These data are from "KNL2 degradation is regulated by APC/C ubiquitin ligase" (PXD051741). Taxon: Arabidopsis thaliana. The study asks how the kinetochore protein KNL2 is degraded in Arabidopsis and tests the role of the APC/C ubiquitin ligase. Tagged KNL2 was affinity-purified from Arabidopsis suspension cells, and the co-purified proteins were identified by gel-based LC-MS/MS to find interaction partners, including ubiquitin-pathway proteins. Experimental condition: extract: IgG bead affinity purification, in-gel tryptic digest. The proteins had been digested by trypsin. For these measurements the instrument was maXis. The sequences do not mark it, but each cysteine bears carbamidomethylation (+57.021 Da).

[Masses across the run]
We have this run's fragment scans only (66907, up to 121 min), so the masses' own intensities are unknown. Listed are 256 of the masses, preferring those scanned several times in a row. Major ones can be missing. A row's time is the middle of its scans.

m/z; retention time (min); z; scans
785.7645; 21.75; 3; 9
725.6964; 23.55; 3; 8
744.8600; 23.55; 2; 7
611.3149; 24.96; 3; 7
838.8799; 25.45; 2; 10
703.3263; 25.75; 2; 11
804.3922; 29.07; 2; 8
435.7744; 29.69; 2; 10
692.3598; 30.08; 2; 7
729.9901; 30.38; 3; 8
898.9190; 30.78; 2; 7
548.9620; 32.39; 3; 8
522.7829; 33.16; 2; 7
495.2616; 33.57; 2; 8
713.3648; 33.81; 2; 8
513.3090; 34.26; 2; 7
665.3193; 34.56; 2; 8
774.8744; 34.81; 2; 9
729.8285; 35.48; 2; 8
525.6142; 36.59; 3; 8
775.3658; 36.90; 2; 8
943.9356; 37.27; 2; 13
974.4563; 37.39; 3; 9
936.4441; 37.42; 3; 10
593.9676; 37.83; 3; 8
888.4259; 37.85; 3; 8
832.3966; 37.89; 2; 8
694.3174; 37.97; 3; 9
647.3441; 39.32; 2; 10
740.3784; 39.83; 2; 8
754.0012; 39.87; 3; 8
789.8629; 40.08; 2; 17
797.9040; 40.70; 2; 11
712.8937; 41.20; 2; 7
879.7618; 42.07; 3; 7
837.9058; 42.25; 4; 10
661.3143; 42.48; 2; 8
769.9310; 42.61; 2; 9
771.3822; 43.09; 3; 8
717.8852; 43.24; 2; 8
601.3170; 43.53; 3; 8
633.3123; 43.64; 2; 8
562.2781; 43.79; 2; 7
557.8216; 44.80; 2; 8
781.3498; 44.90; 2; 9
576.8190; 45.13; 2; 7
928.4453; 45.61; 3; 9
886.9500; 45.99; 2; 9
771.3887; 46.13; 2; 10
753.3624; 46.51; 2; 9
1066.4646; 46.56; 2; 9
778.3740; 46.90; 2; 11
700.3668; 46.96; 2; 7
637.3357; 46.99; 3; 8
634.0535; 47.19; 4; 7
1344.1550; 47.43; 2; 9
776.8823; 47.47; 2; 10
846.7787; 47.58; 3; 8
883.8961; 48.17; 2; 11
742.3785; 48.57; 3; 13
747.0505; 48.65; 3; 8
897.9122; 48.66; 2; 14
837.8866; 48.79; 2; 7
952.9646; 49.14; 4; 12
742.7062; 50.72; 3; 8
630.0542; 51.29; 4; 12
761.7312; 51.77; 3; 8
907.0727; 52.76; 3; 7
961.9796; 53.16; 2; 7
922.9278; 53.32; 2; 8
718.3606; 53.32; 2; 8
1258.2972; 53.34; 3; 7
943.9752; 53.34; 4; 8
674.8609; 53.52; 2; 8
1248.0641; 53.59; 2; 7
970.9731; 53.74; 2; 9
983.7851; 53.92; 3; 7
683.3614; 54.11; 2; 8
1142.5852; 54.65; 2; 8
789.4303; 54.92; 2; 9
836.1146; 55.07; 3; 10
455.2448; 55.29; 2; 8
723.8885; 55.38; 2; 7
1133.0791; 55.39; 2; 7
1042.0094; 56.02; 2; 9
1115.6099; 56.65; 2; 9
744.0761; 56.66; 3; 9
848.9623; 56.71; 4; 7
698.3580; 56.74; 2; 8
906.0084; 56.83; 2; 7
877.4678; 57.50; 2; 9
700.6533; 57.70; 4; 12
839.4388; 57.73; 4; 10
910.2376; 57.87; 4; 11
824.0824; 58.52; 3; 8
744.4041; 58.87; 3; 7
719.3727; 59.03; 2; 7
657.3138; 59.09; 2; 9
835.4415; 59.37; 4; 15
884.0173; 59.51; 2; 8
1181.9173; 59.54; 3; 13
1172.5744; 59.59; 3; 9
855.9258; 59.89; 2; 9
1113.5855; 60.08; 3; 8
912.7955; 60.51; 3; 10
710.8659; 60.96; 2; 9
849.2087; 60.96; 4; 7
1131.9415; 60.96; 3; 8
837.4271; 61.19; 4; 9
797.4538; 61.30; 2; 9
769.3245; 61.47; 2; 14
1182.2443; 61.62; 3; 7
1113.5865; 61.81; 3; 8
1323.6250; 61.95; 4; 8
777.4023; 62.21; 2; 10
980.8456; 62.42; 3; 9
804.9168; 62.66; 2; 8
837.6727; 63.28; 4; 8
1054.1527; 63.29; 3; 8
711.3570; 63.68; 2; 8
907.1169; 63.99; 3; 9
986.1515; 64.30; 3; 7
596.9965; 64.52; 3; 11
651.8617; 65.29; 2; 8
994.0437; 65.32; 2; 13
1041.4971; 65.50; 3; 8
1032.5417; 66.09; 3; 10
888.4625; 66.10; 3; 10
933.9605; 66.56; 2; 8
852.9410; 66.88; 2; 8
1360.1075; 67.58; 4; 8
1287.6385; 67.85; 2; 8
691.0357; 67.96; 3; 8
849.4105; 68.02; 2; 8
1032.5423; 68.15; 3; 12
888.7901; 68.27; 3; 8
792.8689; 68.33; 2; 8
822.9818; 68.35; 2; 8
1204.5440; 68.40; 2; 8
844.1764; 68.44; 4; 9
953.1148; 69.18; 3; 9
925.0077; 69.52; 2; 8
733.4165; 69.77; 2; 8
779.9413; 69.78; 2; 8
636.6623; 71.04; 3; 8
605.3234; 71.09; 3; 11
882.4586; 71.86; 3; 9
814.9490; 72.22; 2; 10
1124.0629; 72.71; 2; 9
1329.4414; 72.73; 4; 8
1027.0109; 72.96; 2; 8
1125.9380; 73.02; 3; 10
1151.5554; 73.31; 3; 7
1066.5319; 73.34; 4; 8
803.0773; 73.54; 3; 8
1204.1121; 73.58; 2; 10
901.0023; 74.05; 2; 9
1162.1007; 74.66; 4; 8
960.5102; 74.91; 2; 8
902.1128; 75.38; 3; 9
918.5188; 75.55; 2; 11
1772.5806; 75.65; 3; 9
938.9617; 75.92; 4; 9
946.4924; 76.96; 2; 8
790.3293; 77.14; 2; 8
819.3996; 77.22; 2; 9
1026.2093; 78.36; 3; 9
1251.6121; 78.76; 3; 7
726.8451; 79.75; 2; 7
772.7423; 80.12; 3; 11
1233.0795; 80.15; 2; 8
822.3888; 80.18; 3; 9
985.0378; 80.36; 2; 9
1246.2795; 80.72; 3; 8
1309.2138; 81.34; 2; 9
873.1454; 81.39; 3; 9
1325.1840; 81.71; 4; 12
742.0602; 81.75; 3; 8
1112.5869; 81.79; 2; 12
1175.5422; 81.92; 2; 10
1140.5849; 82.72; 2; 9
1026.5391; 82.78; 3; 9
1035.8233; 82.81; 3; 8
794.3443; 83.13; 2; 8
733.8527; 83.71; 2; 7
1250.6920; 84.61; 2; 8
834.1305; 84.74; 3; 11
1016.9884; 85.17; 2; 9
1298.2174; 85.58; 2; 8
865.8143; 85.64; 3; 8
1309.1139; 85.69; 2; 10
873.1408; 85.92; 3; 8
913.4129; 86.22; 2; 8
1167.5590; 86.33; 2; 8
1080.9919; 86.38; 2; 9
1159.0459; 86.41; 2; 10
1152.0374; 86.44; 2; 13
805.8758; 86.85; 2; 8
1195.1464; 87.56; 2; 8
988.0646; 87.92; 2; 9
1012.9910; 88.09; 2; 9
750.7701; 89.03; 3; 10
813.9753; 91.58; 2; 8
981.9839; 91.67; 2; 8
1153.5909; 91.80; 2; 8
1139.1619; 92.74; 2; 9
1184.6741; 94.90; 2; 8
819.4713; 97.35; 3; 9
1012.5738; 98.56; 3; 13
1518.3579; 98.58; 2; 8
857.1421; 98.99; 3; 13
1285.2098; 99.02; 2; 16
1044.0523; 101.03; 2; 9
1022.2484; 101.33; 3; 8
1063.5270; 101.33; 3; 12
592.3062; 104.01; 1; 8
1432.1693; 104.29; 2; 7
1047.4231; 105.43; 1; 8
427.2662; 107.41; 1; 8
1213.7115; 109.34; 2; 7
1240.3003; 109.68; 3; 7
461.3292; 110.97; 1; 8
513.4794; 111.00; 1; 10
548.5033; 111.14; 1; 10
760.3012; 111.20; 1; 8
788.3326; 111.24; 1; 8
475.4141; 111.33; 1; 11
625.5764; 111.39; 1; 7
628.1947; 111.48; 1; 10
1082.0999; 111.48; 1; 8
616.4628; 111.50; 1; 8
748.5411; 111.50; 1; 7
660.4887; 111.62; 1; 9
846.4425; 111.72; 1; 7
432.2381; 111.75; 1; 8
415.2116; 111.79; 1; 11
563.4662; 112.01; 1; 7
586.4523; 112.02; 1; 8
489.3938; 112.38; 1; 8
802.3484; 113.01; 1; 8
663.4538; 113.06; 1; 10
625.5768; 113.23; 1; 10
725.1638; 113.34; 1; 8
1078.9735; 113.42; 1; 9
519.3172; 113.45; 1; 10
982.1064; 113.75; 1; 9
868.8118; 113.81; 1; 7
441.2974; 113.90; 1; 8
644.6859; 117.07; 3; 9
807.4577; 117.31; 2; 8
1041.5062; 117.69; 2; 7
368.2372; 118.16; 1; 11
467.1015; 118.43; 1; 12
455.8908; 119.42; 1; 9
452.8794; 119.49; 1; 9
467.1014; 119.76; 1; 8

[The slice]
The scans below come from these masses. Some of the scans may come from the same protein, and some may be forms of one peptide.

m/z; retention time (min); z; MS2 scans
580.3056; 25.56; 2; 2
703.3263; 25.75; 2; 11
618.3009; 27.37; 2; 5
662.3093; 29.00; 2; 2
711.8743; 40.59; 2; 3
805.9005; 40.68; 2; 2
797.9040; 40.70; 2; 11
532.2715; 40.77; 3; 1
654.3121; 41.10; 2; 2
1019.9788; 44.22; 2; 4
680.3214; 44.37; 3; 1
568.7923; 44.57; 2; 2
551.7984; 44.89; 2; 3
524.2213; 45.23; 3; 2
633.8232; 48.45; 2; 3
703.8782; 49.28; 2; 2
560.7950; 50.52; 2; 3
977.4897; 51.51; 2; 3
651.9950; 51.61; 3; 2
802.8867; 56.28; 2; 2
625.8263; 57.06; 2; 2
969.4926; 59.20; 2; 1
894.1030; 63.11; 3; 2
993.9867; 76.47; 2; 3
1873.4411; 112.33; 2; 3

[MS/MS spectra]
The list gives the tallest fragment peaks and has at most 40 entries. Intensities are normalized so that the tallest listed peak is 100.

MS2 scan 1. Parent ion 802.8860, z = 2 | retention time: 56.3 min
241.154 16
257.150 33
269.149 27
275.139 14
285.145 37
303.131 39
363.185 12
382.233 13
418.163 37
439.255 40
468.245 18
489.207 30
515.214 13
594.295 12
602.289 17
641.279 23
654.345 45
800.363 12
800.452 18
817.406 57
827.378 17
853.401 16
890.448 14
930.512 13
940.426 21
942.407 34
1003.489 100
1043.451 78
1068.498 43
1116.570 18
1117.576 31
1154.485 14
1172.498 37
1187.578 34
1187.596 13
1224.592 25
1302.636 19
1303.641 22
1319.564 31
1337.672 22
Peptide: SSQWLWYSVYASK
Est. probability: 90%
Alternative assignments: none found
Protein: External alternative NAD(P)H-ubiquinone oxidoreductase B4, mitochondrial (NDB4, Q9SKT7) (or a close relative)
Peak assignments: 303.13 [b3+], 468.25 [y4+], 489.21 [b4+], 602.29 [b5+], 654.35 [y6+], 817.41 [y7+], 1003.49 [y8+], 1116.57 [y9+], 1302.64 [y10+], 1303.64 [y10+ isotope]

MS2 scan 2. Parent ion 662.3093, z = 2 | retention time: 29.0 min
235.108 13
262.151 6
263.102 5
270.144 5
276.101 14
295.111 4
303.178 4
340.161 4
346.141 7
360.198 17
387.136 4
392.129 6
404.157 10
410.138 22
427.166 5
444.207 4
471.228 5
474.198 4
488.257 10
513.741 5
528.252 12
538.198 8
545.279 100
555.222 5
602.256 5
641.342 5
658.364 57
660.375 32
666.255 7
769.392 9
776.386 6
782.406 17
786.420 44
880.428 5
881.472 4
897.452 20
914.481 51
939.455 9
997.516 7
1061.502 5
Peptide: DFM[+15.9949]QQIGQGQR
Est. probability: 99%
Alternative assignments: none found
Protein: External alternative NAD(P)H-ubiquinone oxidoreductase B4, mitochondrial (NDB4, Q9SKT7)
Peak assignments: 235.11 [a2+], 263.10 [b2+], 276.10 [internal M[+15.9949]Q], 295.11 [internal FM[+15.9949]], 303.18 [y2+], 346.14 [b3-CH4SO+], 360.20 [y3+], 392.13 [b3-H2O+], 404.16 [internal M[+15.9949]QQ], 410.14 [b3+], 471.23 [y4-NH3+], 474.20 [b4-CH4SO+], 488.26 [y4+], 528.25 [y5-NH3+], 538.20 [b4+], 545.28 [y5+], 602.26 [b5-CH4SO+], 641.34 [y6-NH3+], 658.36 [y6+], 666.26 [b5+], 769.39 [y7-NH3+], 786.42 [y7+], 897.45 [y8-NH3+], 914.48 [y8+], 997.52 [y9-CH4SO+]

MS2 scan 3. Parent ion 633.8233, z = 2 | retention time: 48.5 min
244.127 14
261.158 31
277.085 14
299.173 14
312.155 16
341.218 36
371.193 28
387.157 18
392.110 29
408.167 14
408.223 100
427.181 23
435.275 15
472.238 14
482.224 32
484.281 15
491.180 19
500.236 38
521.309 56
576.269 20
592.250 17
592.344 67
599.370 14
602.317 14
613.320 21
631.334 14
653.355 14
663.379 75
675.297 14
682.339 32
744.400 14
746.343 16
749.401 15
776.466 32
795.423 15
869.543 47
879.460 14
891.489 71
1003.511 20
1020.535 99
Peptide: VM[+15.9949]EDIAAIFNK
Est. probability: 99%
Alternative assignments: none found
Protein: External alternative NAD(P)H-ubiquinone oxidoreductase B4, mitochondrial (NDB4, Q9SKT7)
Peak assignments: 244.13 [y2-NH3+], 261.16 [y2+], 277.09 [internal M[+15.9949]E], 312.16 [b3-CH4SO+], 371.19 [internal DIAA], 392.11 [internal M[+15.9949]ED], 408.22 [y3+], 427.18 [b4-CH4SO+], 491.18 [b4+], 521.31 [y4+], 592.34 [y5+], 663.38 [y6+], 675.30 [b6+], 682.34 [b7-CH4SO+], 746.34 [b7+], 776.47 [y7+], 795.42 [b8-CH4SO+], 891.49 [y8+], 1003.51 [y9-NH3+], 1020.54 [y9+]

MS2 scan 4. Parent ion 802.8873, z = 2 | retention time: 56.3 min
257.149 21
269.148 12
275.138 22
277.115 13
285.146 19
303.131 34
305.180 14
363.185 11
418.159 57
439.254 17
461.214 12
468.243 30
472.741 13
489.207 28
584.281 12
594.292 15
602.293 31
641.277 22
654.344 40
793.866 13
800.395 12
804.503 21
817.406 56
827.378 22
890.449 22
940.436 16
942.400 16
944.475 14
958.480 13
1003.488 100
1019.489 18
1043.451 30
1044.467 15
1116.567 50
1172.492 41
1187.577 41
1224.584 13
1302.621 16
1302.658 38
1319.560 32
The same precursor as scan 1 and at about the same time. Recurring here: that scan's b4+, b5+, y4+, y6+, y7+, y8+, y9+ and y10+.
Peptide: SSQWLWYSVYASK
Est. probability: 99%
Alternative assignments: none found
Protein: External alternative NAD(P)H-ubiquinone oxidoreductase B4, mitochondrial (NDB4, Q9SKT7) (or a close relative)
Peak assignments: 275.14 [a3+], 303.13 [b3+], 305.18 [y3+], 461.21 [a4+], 468.24 [y4+], 489.21 [b4+], 584.28 [b5-H2O+], 602.29 [b5+], 654.34 [y6+], 817.41 [y7+], 1003.49 [y8+], 1116.57 [y9+], 1302.66 [y10+]

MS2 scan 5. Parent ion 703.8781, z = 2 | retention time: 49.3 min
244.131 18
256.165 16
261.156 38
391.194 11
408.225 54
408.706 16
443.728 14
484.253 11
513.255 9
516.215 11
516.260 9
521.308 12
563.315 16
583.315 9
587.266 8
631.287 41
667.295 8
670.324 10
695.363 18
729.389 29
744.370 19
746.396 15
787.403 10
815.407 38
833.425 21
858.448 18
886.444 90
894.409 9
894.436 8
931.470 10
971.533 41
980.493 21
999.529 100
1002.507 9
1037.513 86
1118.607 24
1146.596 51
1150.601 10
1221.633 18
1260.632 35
Relative to scan 3, this peptide measures about 140.11 Da heavier. Recurring here: scan 3's y2+, y3+ and y4+. Shifted by that mass: scan 3's b4+ to 631.29 (b5+ here), b6+ to 815.41 (b7+ here), b7+ to 886.44 (b8+ here).
Peptide: RVMEDIAAIFNK
Est. probability: 99%
Alternative assignments: none found
Protein: External alternative NAD(P)H-ubiquinone oxidoreductase B4, mitochondrial (NDB4, Q9SKT7)
Peak assignments: 244.13 [y2-NH3+], 256.17 [internal IAA], 261.16 [y2+], 391.19 [y3-NH3+], 408.23 [y3+], 443.73 [b8++], 516.26 [b4+], 521.31 [y4+], 631.29 [b5+], 695.36 [p-NH3++], 744.37 [b6+], 815.41 [b7+], 858.45 [a8+], 886.44 [b8+], 971.53 [a9+], 999.53 [b9+], 1118.61 [a10+], 1146.60 [b10+], 1260.63 [b11+]

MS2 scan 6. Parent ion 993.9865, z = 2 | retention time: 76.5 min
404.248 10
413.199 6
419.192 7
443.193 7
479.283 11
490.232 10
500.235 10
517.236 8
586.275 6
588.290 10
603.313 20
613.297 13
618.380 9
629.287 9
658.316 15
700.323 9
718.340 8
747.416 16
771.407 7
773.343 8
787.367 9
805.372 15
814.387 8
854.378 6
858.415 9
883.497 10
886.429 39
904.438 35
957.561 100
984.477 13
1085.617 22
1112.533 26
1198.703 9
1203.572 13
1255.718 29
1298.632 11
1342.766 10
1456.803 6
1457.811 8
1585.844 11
Peptide: ISPDPIFLTSEASSVGGFY
Est. probability: 80%
Alternative assignments: none found
Protein: Clathrin heavy chain 2 (CHC2, Q0WLB5) (or a close relative), if the peptide is right
Peak assignments: 413.20 [b4+], 443.19 [y4+], 629.29 [y6+], 787.37 [y8+], 883.50 [b8+]

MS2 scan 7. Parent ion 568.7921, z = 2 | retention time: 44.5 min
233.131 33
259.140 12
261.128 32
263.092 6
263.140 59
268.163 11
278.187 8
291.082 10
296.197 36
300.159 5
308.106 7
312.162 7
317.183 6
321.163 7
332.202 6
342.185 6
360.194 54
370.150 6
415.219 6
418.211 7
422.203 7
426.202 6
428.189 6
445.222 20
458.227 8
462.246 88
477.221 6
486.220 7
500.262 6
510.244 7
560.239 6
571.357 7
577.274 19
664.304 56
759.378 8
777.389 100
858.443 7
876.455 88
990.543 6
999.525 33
Peptide: M[+15.9949]LVISDWTR
Est. probability: 99%
Alternative assignments: none found
Protein: External alternative NAD(P)H-ubiquinone oxidoreductase B4, mitochondrial (NDB4, Q9SKT7)
Peak assignments: 233.13 [a2+], 259.14 [y2-NH3+], 261.13 [b2+], 296.20 [b3-CH4SO+], 332.20 [a3+], 342.19 [b3-H2O+], 360.19 [b3+], 415.22 [internal VISD], 445.22 [y3-NH3+], 462.25 [y3+], 560.24 [y4-NH3+], 577.27 [y4+], 664.30 [y5+], 759.38 [y6-H2O+], 777.39 [y6+], 858.44 [y7-H2O+], 876.46 [y7+]

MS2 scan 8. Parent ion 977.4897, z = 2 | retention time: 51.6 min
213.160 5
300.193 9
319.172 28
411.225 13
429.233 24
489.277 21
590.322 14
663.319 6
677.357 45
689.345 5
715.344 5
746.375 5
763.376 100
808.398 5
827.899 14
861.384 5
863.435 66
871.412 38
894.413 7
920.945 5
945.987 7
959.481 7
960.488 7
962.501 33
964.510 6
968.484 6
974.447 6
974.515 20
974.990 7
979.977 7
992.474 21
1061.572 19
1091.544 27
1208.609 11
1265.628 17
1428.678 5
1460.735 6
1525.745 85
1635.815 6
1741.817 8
Peptide: IVSEPYGM[+15.9949]VVWSTGIGSR
Est. probability: 99%
Alternative assignments: none found
Protein: External alternative NAD(P)H-ubiquinone oxidoreductase B4, mitochondrial (NDB4, Q9SKT7)
Peak assignments: 213.16 [b2+], 300.19 [b3+], 319.17 [y3+], 411.23 [b4-H2O+], 429.23 [b4+], 489.28 [y5+], 590.32 [y6+], 663.32 [internal PYGM[+15.9949]VV], 677.36 [y7+], 689.35 [b6+], 746.38 [b7+], 763.38 [y14++], 827.90 [y15++], 863.44 [y8+], 871.41 [y16++], 920.95 [y17++], 962.50 [y9+], 968.48 [p-H2O++], 992.47 [b9+], 1061.57 [y10+], 1091.54 [b10+], 1208.61 [y11+], 1265.63 [y12+], 1525.75 [y14+], 1635.82 [b15+], 1741.82 [y16+]

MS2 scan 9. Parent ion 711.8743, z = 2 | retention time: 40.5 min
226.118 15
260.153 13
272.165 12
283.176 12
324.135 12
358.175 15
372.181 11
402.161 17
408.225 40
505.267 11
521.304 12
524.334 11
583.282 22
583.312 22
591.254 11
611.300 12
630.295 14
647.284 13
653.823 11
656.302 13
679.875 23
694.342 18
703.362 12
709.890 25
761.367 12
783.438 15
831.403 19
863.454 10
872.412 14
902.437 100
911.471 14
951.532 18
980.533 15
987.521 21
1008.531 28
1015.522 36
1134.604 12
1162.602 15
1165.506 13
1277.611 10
Compared with scan 5, the neutral mass is about 15.99 Da heavier. Shared peaks include that scan's y3+ and y4+. Shifted by that mass: scan 5's b5+ to 647.28, b7+ to 831.40, b8+ to 902.44, b9+ to 1015.52, b10+ to 1162.60.
Peptide: RVM[+15.9949]EDIAAIFNK
Est. probability: 90%
Alternative assignments: none found
Protein: External alternative NAD(P)H-ubiquinone oxidoreductase B4, mitochondrial (NDB4, Q9SKT7)
Peak assignments: 408.23 [y3+], 521.30 [y4+], 583.28 [b5-CH4SO+], 647.28 [b5+], 679.88 [p-CH4SO++], 703.36 [p-NH3++], 831.40 [b7+], 902.44 [b8+], 951.53 [b9-CH4SO+], 1015.52 [b9+], 1134.60 [a10+], 1162.60 [b10+]

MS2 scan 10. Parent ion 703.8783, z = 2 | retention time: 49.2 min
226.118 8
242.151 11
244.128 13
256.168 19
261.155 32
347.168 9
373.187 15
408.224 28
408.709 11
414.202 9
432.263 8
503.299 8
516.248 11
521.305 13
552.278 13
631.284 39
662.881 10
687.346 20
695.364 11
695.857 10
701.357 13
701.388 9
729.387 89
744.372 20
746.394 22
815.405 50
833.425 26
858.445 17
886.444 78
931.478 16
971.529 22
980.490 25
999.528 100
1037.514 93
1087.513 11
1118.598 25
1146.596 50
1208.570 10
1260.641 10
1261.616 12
Same precursor as scan 5 and at about the same time. Shared peaks include that scan's b7+, b8+, b9+, b10+, b11+, y2+, y3+ and y4+.
Peptide: RVMEDIAAIFNK
Est. probability: 99%
Alternative assignments: none found
Protein: External alternative NAD(P)H-ubiquinone oxidoreductase B4, mitochondrial (NDB4, Q9SKT7)
Peak assignments: 244.13 [y2-NH3+], 261.16 [y2+], 408.22 [y3+], 503.30 [y4-H2O+], 521.31 [y4+], 631.28 [b5+], 695.36 [p-NH3++], 744.37 [b6+], 815.41 [b7+], 858.45 [a8+], 886.44 [b8+], 971.53 [a9+], 999.53 [b9+], 1118.60 [a10+], 1146.60 [b10+], 1260.64 [b11+]

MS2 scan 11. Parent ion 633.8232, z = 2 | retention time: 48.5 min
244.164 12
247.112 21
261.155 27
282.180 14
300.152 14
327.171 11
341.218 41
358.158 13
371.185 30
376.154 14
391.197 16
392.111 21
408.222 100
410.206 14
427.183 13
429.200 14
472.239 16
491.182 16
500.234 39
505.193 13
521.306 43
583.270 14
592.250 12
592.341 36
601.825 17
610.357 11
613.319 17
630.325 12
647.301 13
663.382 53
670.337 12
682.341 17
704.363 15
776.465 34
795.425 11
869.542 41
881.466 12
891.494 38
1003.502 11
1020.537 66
The same precursor as scan 3 and at about the same time. Shared peaks include that scan's y2+, y3+, y4+, y5+, y6+, y7+, y8+ and y9+.
Peptide: VM[+15.9949]EDIAAIFNK
Est. probability: 99%
Alternative assignments: none found
Protein: External alternative NAD(P)H-ubiquinone oxidoreductase B4, mitochondrial (NDB4, Q9SKT7)
Peak assignments: 247.11 [b2+], 261.16 [y2+], 300.15 [internal DIA], 358.16 [internal EDI], 376.15 [b3+], 391.20 [y3-NH3+], 392.11 [internal M[+15.9949]ED], 408.22 [y3+], 427.18 [b4-CH4SO+], 429.20 [internal EDIA], 491.18 [b4+], 505.19 [internal M[+15.9949]EDI], 521.31 [y4+], 592.34 [y5+], 601.83 [p-CH4SO++], 663.38 [y6+], 682.34 [b7-CH4SO+], 776.47 [y7+], 795.43 [b8-CH4SO+], 891.49 [y8+], 1003.50 [y9-NH3+], 1020.54 [y9+]

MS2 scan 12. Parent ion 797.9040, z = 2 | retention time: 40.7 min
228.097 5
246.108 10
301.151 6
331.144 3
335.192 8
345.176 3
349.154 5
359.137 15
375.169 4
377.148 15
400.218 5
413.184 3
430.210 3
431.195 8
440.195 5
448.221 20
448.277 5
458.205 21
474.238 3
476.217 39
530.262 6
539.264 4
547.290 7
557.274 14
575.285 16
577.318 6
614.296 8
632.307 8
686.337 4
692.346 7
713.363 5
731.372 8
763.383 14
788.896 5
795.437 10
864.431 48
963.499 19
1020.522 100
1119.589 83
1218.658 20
Peptide: TGSMVVGVTADEISTK
Est. probability: 99%
Alternative assignments: none found
Protein: External alternative NAD(P)H-ubiquinone oxidoreductase B4, mitochondrial (NDB4, Q9SKT7)
Peak assignments: 228.10 [b3-H2O+], 246.11 [b3+], 335.19 [y3+], 349.15 [a4+], 359.14 [b4-H2O+], 375.17 [internal GSMV], 377.15 [b4+], 448.22 [a5+], 448.28 [y4+], 458.21 [b5-H2O+], 476.22 [b5+], 547.29 [a6+], 557.27 [b6-H2O+], 575.29 [b6+], 577.32 [y5+], 614.30 [b7-H2O+], 632.31 [b7+], 692.35 [y6+], 713.36 [b8-H2O+], 731.37 [b8+], 763.38 [y7+], 788.90 [p-H2O++], 864.43 [y8+], 963.50 [y9+], 1020.52 [y10+], 1119.59 [y11+], 1218.66 [y12+]

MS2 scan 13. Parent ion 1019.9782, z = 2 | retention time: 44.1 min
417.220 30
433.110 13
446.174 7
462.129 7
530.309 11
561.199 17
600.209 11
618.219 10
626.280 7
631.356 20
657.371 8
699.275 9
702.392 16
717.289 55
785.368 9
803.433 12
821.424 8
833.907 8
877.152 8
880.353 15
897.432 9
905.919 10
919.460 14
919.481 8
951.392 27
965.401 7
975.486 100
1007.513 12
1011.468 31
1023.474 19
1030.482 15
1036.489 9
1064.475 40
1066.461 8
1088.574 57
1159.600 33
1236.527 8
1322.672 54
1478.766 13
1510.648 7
Peptide: VEGCDGVYALGDTATINQR
Est. probability: 99%
Alternative assignments: none found
Protein: External alternative NAD(P)H-ubiquinone oxidoreductase B4, mitochondrial (NDB4, Q9SKT7)
Peak assignments: 417.22 [y3+], 446.17 [b4+], 462.13 [internal EGCD], 530.31 [y4+], 561.20 [b5+], 600.21 [b6-H2O+], 618.22 [b6+], 631.36 [y5+], 699.28 [b7-H2O+], 702.39 [y6+], 717.29 [b7+], 803.43 [y7+], 880.35 [b8+], 905.92 [y17++], 951.39 [b9+], 975.49 [y9+], 1011.47 [p-NH3++], 1064.48 [b10+], 1088.57 [y10+], 1159.60 [y11+], 1236.53 [b12+], 1322.67 [y12+], 1478.77 [y14+]

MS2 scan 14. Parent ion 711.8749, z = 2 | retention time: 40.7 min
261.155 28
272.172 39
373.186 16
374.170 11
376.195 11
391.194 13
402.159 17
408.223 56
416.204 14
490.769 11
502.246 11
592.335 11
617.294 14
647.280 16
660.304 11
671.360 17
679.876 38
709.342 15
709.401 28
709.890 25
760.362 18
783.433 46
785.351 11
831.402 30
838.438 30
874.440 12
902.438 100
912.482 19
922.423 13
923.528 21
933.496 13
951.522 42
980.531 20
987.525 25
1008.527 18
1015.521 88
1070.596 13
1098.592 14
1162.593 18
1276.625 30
Same precursor as scan 9 and at about the same time. Recurring here: that scan's b5+, b7+, b8+, b9+, b10+ and y3+.
Peptide: RVM[+15.9949]EDIAAIFNK
Est. probability: 99%
Alternative assignments: none found
Protein: External alternative NAD(P)H-ubiquinone oxidoreductase B4, mitochondrial (NDB4, Q9SKT7)
Peak assignments: 261.16 [y2+], 391.19 [y3-NH3+], 408.22 [y3+], 416.20 [b7++], 647.28 [b5+], 679.88 [p-CH4SO++], 760.36 [b6+], 831.40 [b7+], 838.44 [b8-CH4SO+], 874.44 [a8+], 902.44 [b8+], 951.52 [b9-CH4SO+], 987.53 [a9+], 1015.52 [b9+], 1098.59 [b10-CH4SO+], 1162.59 [b10+], 1276.63 [b11+]

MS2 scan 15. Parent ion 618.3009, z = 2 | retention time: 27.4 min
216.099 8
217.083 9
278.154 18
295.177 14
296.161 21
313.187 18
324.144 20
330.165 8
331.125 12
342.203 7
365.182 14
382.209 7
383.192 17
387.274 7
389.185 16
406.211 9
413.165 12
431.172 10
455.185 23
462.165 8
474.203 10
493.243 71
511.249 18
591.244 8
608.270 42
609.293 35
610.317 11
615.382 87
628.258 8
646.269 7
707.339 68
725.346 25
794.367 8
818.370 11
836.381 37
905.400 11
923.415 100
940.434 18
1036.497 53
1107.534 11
Peptide: QALSEVDSQMK
Est. probability: 99%
Alternative assignments: none found
Protein: External alternative NAD(P)H-ubiquinone oxidoreductase B4, mitochondrial (NDB4, Q9SKT7)
Peak assignments: 216.10 [internal SQ], 217.08 [internal SE], 278.15 [y2+], 295.18 [b3-H2O+], 296.16 [b3-NH3+], 313.19 [b3+], 330.17 [internal LSE], 331.13 [internal DSQ], 382.21 [b4-H2O+], 383.19 [b4-NH3+], 389.19 [y3-NH3+], 406.21 [y3+], 462.17 [internal DSQM], 493.24 [y4+], 511.25 [b5-H2O+], 591.24 [y5-NH3+], 608.27 [y5+], 609.29 [p-H2O++], 610.32 [b6-H2O+], 707.34 [y6+], 725.35 [b7-H2O+], 818.37 [y7-H2O+], 836.38 [y7+], 905.40 [y8-H2O+], 923.42 [y8+], 940.43 [b9-H2O+], 1036.50 [y9+], 1107.53 [y10+]

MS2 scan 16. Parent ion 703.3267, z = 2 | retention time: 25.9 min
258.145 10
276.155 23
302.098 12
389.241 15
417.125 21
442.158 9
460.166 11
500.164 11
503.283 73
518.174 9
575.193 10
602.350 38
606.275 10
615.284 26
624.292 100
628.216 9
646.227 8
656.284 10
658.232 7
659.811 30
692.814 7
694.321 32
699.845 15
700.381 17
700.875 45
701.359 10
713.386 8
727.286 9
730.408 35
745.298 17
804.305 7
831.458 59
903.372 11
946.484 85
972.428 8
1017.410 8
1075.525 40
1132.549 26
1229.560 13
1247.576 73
Peptide: SAN[+0.9840]GEDTQVNIEK
Est. probability: 99%
Alternative assignments: none found
Protein: External alternative NAD(P)H-ubiquinone oxidoreductase B4, mitochondrial (NDB4, Q9SKT7)
Peak assignments: 258.15 [y2-H2O+], 276.16 [y2+], 302.10 [internal N[+0.9840]GE], 389.24 [y3+], 417.13 [internal N[+0.9840]GED], 442.16 [b5-H2O+], 460.17 [b5+], 503.28 [y4+], 575.19 [b6+], 602.35 [y5+], 615.28 [y11-H2O++], 624.29 [y11++], 658.23 [b7-H2O+], 659.81 [y12++], 694.32 [p-H2O++], 713.39 [y6-NH3+], 730.41 [y6+], 804.31 [b8+], 831.46 [y7+], 903.37 [b9+], 946.48 [y8+], 1017.41 [b10+], 1075.53 [y9+], 1132.55 [y10+], 1229.56 [y11-H2O+], 1247.58 [y11+]

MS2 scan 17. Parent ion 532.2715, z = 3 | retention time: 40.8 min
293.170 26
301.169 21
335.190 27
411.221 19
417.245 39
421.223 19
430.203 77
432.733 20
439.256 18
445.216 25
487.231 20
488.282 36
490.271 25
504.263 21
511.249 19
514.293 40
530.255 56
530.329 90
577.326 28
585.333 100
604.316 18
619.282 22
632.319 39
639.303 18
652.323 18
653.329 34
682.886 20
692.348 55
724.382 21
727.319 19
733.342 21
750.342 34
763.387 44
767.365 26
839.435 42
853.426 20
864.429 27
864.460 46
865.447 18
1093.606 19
The same neutral mass as scan 12, at another charge and at about the same time. Recurring here: that scan's b7+, y3+, y5+, y6+, y7+ and y8+.
Peptide: TGSMVVGVTADEISTK
Est. probability: 90%
Alternative assignments: none found
Protein: External alternative NAD(P)H-ubiquinone oxidoreductase B4, mitochondrial (NDB4, Q9SKT7)
Peak assignments: 335.19 [y3+], 577.33 [y5+], 604.32 [a7+], 632.32 [b7+], 692.35 [y6+], 763.39 [y7+], 864.43 [y8+]

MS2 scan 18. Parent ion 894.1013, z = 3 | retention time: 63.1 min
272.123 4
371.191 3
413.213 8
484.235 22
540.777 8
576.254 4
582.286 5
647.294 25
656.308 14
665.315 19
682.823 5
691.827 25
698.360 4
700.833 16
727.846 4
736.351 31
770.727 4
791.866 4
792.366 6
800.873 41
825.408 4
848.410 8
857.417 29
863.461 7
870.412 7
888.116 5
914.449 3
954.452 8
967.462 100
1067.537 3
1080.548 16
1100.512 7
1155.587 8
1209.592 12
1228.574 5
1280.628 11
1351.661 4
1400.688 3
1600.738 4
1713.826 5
Peptide: HFGSFAPLGGEQTAAELPGDWVSIGH
Est. probability: 99%
Alternative assignments: none found
Protein: External alternative NAD(P)H-ubiquinone oxidoreductase B4, mitochondrial (NDB4, Q9SKT7)
Peak assignments: 272.12 [internal AAE], 413.21 [y4+], 484.24 [y9++], 540.78 [y10++], 576.25 [b5+], 582.29 [internal PLGGEQ], 647.29 [b6+], 656.31 [b13-H2O++], 665.32 [b13++], 691.83 [b14-H2O++], 698.36 [y6+], 700.83 [b14++], 736.35 [b15++], 791.87 [b16-H2O++], 792.37 [b16-NH3++], 800.87 [b16++], 848.41 [b17-H2O++], 870.41 [y8+], 914.45 [b9+], 967.46 [y9+], 1080.55 [y10+], 1100.51 [b11+], 1209.59 [y11+], 1228.57 [b12+], 1280.63 [y12+], 1351.66 [y13+], 1600.74 [b16+], 1713.83 [b17+]

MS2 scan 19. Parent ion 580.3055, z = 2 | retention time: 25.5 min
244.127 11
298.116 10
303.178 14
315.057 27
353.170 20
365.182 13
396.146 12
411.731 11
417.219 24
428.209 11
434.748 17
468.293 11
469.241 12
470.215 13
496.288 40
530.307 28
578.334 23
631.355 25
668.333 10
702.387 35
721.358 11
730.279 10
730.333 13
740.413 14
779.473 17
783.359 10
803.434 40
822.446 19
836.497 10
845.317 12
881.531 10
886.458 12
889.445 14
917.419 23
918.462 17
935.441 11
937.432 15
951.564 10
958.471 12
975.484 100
Compared with scan 13, this peptide measures about 879.35 Da lighter. Shared peaks include scan 13's y3+, y4+, y5+, y6+, y7+ and y9+.
Peptide: ALGDTATINQR
Est. probability: 99%
Alternative assignments: none found
Protein: External alternative NAD(P)H-ubiquinone oxidoreductase B4, mitochondrial (NDB4, Q9SKT7)
Peak assignments: 303.18 [y2+], 417.22 [y3+], 530.31 [y4+], 631.36 [y5+], 702.39 [y6+], 803.43 [y7+], 918.46 [y8+], 975.48 [y9+]

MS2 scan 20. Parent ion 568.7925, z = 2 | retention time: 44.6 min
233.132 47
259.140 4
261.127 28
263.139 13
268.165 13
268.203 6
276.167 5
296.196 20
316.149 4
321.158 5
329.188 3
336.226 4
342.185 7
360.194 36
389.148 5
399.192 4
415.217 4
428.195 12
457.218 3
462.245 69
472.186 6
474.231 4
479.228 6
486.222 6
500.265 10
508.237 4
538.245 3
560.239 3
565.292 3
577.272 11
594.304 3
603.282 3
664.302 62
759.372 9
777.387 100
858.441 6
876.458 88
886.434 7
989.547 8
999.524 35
Same precursor as scan 7 and at about the same time. Recurring here: that scan's b2+, b3+, y3+, y4+, y5+, y6+ and y7+.
Peptide: M[+15.9949]LVISDWTR
Est. probability: 99%
Alternative assignments: none found
Protein: External alternative NAD(P)H-ubiquinone oxidoreductase B4, mitochondrial (NDB4, Q9SKT7)
Peak assignments: 233.13 [a2+], 259.14 [y2-NH3+], 261.13 [b2+], 276.17 [y2+], 296.20 [b3-CH4SO+], 316.15 [internal ISD], 342.19 [b3-H2O+], 360.19 [b3+], 389.15 [internal SDW], 415.22 [internal VISD], 462.25 [y3+], 560.24 [y4-NH3+], 577.27 [y4+], 664.30 [y5+], 759.37 [y6-H2O+], 777.39 [y6+], 858.44 [y7-H2O+], 876.46 [y7+], 989.55 [y8+]

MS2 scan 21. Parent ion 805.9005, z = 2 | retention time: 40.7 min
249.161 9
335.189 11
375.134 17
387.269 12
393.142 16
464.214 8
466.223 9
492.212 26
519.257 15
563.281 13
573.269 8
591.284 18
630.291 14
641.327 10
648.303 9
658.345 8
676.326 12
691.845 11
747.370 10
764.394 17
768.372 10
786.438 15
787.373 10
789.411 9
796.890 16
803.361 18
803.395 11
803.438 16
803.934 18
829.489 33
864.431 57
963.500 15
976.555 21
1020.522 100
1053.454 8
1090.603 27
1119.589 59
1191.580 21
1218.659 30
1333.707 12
Against scan 12, the neutral mass is about 15.99 Da heavier. Recurring here: scan 12's y3+, y8+, y9+, y10+, y11+ and y12+. Shifted by that mass: scan 12's b4+ to 393.14, b5+ to 492.21, b6+ to 591.28, b7+ to 648.30, b8+ to 747.37.
Peptide: TGSM[+15.9949]VVGVTADEISTK
Est. probability: 90%
Alternative assignments: none found
Protein: External alternative NAD(P)H-ubiquinone oxidoreductase B4, mitochondrial (NDB4, Q9SKT7)
Peak assignments: 335.19 [y3+], 375.13 [b4-H2O+], 393.14 [b4+], 492.21 [b5+], 573.27 [b6-H2O+], 591.28 [b6+], 630.29 [b7-H2O+], 648.30 [b7+], 747.37 [b8+], 796.89 [p-H2O++], 864.43 [y8+], 963.50 [y9+], 1020.52 [y10+], 1119.59 [y11+], 1218.66 [y12+]

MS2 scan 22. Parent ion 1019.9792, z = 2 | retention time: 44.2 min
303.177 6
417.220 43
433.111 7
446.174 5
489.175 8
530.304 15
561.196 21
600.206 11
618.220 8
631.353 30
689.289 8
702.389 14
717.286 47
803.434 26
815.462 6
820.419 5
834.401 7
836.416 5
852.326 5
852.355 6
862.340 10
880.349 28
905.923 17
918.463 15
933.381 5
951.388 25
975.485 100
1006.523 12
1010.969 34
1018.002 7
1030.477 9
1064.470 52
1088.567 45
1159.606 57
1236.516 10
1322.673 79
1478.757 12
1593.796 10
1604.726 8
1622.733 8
The same precursor as scan 13 and at about the same time. The peaks in common include scan 13's y6+, y7+, y9+, y10+, y11+, y12+, y14+ and y17++.
Peptide: VEGCDGVYALGDTATINQR
Est. probability: 99%
Alternative assignments: none found
Protein: External alternative NAD(P)H-ubiquinone oxidoreductase B4, mitochondrial (NDB4, Q9SKT7)
Peak assignments: 303.18 [y2+], 417.22 [y3+], 446.17 [b4+], 530.30 [y4+], 561.20 [b5+], 600.21 [b6-H2O+], 618.22 [b6+], 631.35 [y5+], 689.29 [a7+], 702.39 [y6+], 717.29 [b7+], 803.43 [y7+], 852.36 [a8+], 862.34 [b8-H2O+], 880.35 [b8+], 905.92 [y17++], 918.46 [y8+], 933.38 [b9-H2O+], 951.39 [b9+], 975.49 [y9+], 1010.97 [p-H2O++], 1064.47 [b10+], 1088.57 [y10+], 1159.61 [y11+], 1236.52 [b12+], 1322.67 [y12+], 1478.76 [y14+], 1593.80 [y15+], 1604.73 [b16-H2O+], 1622.73 [b16+]

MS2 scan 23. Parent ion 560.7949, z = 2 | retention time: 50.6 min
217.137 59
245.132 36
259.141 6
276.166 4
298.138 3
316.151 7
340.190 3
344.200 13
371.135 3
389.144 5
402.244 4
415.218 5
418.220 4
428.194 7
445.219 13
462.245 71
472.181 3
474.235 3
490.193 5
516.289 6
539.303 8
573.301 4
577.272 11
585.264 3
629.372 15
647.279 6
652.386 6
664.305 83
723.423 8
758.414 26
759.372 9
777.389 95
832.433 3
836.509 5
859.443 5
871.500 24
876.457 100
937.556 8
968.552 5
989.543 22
Against scan 7, this peptide measures about 15.99 Da lighter. Recurring here: that scan's y3+, y4+, y5+, y6+ and y7+. Shifted by that mass: that scan's b2+ to 245.13, b3+ to 344.20.
Peptide: MLVISDWTR
Est. probability: 99%
Alternative assignments: none found
Protein: External alternative NAD(P)H-ubiquinone oxidoreductase B4, mitochondrial (NDB4, Q9SKT7)
Peak assignments: 217.14 [a2+], 245.13 [b2+], 259.14 [y2-NH3+], 276.17 [y2+], 298.14 [internal ISD-H2O], 316.15 [internal ISD], 344.20 [b3+], 371.14 [internal SDW-H2O], 389.14 [internal SDW], 415.22 [internal VISD], 445.22 [y3-NH3+], 462.25 [y3+], 490.19 [internal SDWT], 577.27 [y4+], 647.28 [y5-NH3+], 664.31 [y5+], 759.37 [y6-H2O+], 777.39 [y6+], 876.46 [y7+], 989.54 [y8+]

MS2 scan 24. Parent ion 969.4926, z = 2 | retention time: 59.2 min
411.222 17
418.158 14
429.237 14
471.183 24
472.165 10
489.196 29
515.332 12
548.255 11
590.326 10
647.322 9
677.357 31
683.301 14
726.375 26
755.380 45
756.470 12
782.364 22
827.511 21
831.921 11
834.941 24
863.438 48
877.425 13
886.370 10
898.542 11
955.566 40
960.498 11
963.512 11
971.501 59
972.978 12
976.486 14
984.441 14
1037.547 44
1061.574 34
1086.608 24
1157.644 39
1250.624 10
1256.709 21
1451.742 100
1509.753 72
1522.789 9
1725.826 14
Relative to scan 8, the neutral mass is about 15.99 Da lighter. Recurring here: that scan's b4+, y6+, y7+, y8+ and y10+. Moved by the same mass, divided by the ion's charge: that scan's b9+ to 976.49, y14+ to 1509.75, y14++ to 755.38, y16+ to 1725.83.
Peptide: IVSEPYGMVVWSTGIGSR
Est. probability: 90%
Alternative assignments: none found
Protein: External alternative NAD(P)H-ubiquinone oxidoreductase B4, mitochondrial (NDB4, Q9SKT7)
Peak assignments: 411.22 [b4-H2O+], 429.24 [b4+], 548.26 [internal PYGMV], 590.33 [y6+], 647.32 [internal PYGMVV], 677.36 [y7+], 755.38 [y14++], 863.44 [y8+], 976.49 [b9+], 1061.57 [y10+], 1509.75 [y14+], 1725.83 [y16+]

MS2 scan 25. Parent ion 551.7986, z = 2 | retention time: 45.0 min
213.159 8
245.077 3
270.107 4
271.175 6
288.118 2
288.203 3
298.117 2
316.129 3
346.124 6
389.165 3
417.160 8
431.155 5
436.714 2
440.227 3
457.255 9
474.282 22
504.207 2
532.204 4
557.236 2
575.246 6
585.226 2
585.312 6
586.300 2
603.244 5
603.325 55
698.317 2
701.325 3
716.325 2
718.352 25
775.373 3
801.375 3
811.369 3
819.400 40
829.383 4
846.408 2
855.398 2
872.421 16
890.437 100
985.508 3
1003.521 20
Peptide: VLATDEWLR
Est. probability: 99%
Alternative assignments: none found
Protein: External alternative NAD(P)H-ubiquinone oxidoreductase B4, mitochondrial (NDB4, Q9SKT7)
Peak assignments: 213.16 [b2+], 245.08 [internal DE], 270.11 [internal ATD-H2O], 271.18 [y2-NH3+], 288.12 [internal ATD], 288.20 [y2+], 298.12 [internal EW-H2O], 316.13 [internal EW], 346.12 [internal TDE], 417.16 [internal ATDE], 431.16 [internal DEW], 436.71 [y7-H2O++], 457.26 [y3-NH3+], 474.28 [y3+], 532.20 [internal TDEW], 585.31 [y4-H2O+], 586.30 [y4-NH3+], 603.33 [y4+], 701.33 [y5-NH3+], 718.35 [y5+], 819.40 [y6+], 872.42 [y7-H2O+], 890.44 [y7+], 985.51 [y8-H2O+], 1003.52 [y8+]

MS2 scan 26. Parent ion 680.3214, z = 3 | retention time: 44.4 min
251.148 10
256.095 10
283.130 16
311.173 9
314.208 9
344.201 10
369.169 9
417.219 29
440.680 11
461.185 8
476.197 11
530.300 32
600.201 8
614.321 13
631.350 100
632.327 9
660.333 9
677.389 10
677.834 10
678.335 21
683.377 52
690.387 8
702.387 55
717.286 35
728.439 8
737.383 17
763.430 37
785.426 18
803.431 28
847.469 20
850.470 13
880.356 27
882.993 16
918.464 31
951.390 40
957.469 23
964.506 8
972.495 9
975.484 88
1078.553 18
Same neutral mass as scan 13, at another charge and at about the same time. Recurring here: that scan's b8+, b9+, y3+, y4+, y5+, y6+, y7+ and y9+.
Peptide: VEGCDGVYALGDTATINQR
Est. probability: 99%
Alternative assignments: none found
Protein: External alternative NAD(P)H-ubiquinone oxidoreductase B4, mitochondrial (NDB4, Q9SKT7)
Peak assignments: 417.22 [y3+], 530.30 [y4+], 600.20 [b6-H2O+], 614.32 [y5-NH3+], 631.35 [y5+], 702.39 [y6+], 717.29 [b7+], 785.43 [y7-H2O+], 803.43 [y7+], 880.36 [b8+], 918.46 [y8+], 951.39 [b9+], 957.47 [y9-H2O+], 975.48 [y9+]

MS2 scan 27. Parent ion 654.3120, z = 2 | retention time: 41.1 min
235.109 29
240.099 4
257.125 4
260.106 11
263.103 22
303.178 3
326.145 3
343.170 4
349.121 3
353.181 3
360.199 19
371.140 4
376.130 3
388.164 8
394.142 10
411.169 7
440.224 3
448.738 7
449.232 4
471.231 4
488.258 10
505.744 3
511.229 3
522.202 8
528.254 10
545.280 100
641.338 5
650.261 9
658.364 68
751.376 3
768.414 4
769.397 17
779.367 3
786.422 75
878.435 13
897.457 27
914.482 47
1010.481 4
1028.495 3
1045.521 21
Relative to scan 2, this peptide measures about 15.99 Da lighter. Recurring here: scan 2's b2+, y2+, y3+, y4+, y5+, y6+, y7+ and y8+. Moved by the same mass: that scan's b3+ to 394.14, b4+ to 522.20, b5+ to 650.26.
Peptide: DFMQQIGQGQR
Est. probability: 99%
Alternative assignments: none found
Protein: External alternative NAD(P)H-ubiquinone oxidoreductase B4, mitochondrial (NDB4, Q9SKT7)
Peak assignments: 235.11 [a2+], 257.13 [internal QQ], 260.11 [internal MQ], 263.10 [b2+], 303.18 [y2+], 343.17 [y3-NH3+], 360.20 [y3+], 376.13 [b3-H2O+], 388.16 [internal MQQ], 394.14 [b3+], 449.23 [y8-NH3++], 471.23 [y4-NH3+], 488.26 [y4+], 522.20 [b4+], 528.25 [y5-NH3+], 545.28 [y5+], 641.34 [y6-NH3+], 650.26 [b5+], 658.36 [y6+], 769.40 [y7-NH3+], 786.42 [y7+], 897.46 [y8-NH3+], 914.48 [y8+], 1028.50 [y9-NH3+], 1045.52 [y9+]

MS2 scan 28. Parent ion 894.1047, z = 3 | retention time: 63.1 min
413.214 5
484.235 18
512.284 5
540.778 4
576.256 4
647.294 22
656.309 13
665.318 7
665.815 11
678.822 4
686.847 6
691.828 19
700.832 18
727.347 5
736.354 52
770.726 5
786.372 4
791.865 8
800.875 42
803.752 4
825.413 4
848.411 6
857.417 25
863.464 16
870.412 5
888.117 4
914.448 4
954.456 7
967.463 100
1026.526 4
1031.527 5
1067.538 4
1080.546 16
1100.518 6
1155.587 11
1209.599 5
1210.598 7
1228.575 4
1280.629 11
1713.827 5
The same precursor as scan 18 and at about the same time. Shared peaks include scan 18's y4+, y8+, y9+, y9++, y10+, y10++, y11+ and y12+.
Peptide: HFGSFAPLGGEQTAAELPGDWVSIGH
Est. probability: 90%
Alternative assignments: none found
Protein: External alternative NAD(P)H-ubiquinone oxidoreductase B4, mitochondrial (NDB4, Q9SKT7)
Peak assignments: 413.21 [y4+], 484.24 [y9++], 512.28 [y5+], 540.78 [y10++], 576.26 [b5+], 647.29 [b6+], 656.31 [b13-H2O++], 665.32 [b13++], 665.82 [b13++ isotope], 691.83 [b14-H2O++], 700.83 [b14++], 727.35 [b15-H2O++], 736.35 [b15++], 791.87 [b16-H2O++], 800.88 [b16++], 848.41 [b17-H2O++], 870.41 [y8+], 914.45 [b9+], 967.46 [y9+], 1080.55 [y10+], 1100.52 [b11+], 1209.60 [y11+], 1228.58 [b12+], 1280.63 [y12+], 1713.83 [b17+]

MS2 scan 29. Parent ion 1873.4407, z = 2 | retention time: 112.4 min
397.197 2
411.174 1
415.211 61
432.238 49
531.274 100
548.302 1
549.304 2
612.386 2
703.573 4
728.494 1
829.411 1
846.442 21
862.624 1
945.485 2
Peptide: no reliable match

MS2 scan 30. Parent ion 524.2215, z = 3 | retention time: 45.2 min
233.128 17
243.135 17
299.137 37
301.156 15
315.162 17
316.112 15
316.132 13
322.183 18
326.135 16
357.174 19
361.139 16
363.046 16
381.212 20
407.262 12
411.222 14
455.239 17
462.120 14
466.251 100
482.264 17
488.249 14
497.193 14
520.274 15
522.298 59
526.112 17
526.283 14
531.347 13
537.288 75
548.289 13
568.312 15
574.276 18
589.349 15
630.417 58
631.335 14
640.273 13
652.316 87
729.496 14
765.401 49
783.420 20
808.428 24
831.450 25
Peptide: unknown

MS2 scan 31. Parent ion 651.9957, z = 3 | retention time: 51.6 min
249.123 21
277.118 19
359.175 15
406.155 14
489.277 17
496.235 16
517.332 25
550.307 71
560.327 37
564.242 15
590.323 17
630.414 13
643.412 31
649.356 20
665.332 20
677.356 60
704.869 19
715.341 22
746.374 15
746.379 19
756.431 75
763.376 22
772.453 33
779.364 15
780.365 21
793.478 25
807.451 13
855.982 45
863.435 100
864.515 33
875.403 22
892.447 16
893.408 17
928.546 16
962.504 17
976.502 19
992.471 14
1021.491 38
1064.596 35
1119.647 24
The same neutral mass as scan 8, at another charge and at about the same time. The peaks in common include scan 8's b7+, b9+, y5+, y6+, y7+, y8+, y9+ and y14++.
Peptide: IVSEPYGM[+15.9949]VVWSTGIGSR
Est. probability: 90%
Alternative assignments: none found
Protein: External alternative NAD(P)H-ubiquinone oxidoreductase B4, mitochondrial (NDB4, Q9SKT7)
Peak assignments: 489.28 [y5+], 590.32 [y6+], 677.36 [y7+], 746.37 [b7+], 763.38 [y14++], 863.44 [y8+], 875.40 [b8-H2O+], 893.41 [b8+], 962.50 [y9+], 992.47 [b9+]

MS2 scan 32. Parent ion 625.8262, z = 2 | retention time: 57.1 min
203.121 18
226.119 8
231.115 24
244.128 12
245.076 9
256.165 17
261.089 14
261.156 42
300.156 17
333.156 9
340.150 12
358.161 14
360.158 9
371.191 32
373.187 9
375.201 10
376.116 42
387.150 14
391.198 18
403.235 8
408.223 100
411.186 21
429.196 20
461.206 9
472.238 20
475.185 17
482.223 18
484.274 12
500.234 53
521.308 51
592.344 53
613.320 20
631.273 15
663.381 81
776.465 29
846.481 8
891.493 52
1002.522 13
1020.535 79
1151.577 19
Compared with scan 11, this peptide measures about 15.99 Da lighter. The peaks in common include scan 11's y2+, y3+, y4+, y5+, y6+, y7+, y8+ and y9+. Moved by the same mass: that scan's b2+ to 231.12, b3+ to 360.16, b4+ to 475.19.
Peptide: VMEDIAAIFNK
Est. probability: 99%
Alternative assignments: none found
Protein: External alternative NAD(P)H-ubiquinone oxidoreductase B4, mitochondrial (NDB4, Q9SKT7)
Peak assignments: 203.12 [a2+], 231.12 [b2+], 244.13 [y2-NH3+], 245.08 [internal ED], 256.17 [internal IAA], 261.09 [internal ME], 261.16 [y2+], 300.16 [internal DIA], 340.15 [internal EDI-H2O], 358.16 [internal EDI], 360.16 [b3+], 371.19 [internal DIAA], 375.20 [internal IFN], 376.12 [internal MED], 391.20 [y3-NH3+], 403.24 [internal AAIF], 408.22 [y3+], 429.20 [internal EDIA], 475.19 [b4+], 521.31 [y4+], 592.34 [y5+], 663.38 [y6+], 776.47 [y7+], 891.49 [y8+], 1002.52 [y9-H2O+], 1020.54 [y9+], 1151.58 [y10+]

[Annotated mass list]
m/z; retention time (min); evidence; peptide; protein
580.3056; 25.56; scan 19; ALGDTATINQR; NDB4
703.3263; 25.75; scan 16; SAN[+0.9840]GEDTQVNIEK; NDB4
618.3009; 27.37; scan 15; QALSEVDSQMK; NDB4
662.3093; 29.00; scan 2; DFM[+15.9949]QQIGQGQR; NDB4
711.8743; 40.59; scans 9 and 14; RVM[+15.9949]EDIAAIFNK; NDB4
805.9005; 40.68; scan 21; TGSM[+15.9949]VVGVTADEISTK; NDB4
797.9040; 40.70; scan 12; TGSMVVGVTADEISTK; NDB4
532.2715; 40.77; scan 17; TGSMVVGVTADEISTK; NDB4
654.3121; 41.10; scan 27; DFMQQIGQGQR; NDB4
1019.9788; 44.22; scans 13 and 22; VEGCDGVYALGDTATINQR; NDB4
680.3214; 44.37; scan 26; VEGCDGVYALGDTATINQR; NDB4
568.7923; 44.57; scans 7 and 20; M[+15.9949]LVISDWTR; NDB4
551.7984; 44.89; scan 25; VLATDEWLR; NDB4
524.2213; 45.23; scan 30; unassigned; -
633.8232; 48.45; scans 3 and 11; VM[+15.9949]EDIAAIFNK; NDB4
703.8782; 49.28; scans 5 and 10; RVMEDIAAIFNK; NDB4
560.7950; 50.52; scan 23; MLVISDWTR; NDB4
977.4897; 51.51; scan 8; IVSEPYGM[+15.9949]VVWSTGIGSR; NDB4
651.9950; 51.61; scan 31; IVSEPYGM[+15.9949]VVWSTGIGSR; NDB4
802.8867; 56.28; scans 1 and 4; SSQWLWYSVYASK; NDB4 (or a close relative)
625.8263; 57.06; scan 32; VMEDIAAIFNK; NDB4
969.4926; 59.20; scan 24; IVSEPYGMVVWSTGIGSR; NDB4
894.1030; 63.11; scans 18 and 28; HFGSFAPLGGEQTAAELPGDWVSIGH; NDB4
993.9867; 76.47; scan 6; ISPDPIFLTSEASSVGGFY (uncertain); CHC2 (or a close relative), if the peptide is right
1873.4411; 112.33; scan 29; unassigned; -

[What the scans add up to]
- Scans 1, 2, 3, 4, 5, 7, 8, 9, 10, 11, 12, 13, 14, 15, 16, 17, 18, 19, 20, 21, 22, 23, 24, 25, 26, 27, 28, 31 and 32: 13 peptides of External alternative NAD(P)H-ubiquinone oxidoreductase B4, mitochondrial (NDB4, Q9SKT7). These scans cover residues 300-315, 322-339, 344-354, 356-395, 441-453, 456-466, 517-555 and 563-571 of its 582 residues. 1 of the peptides could also come from a close relative.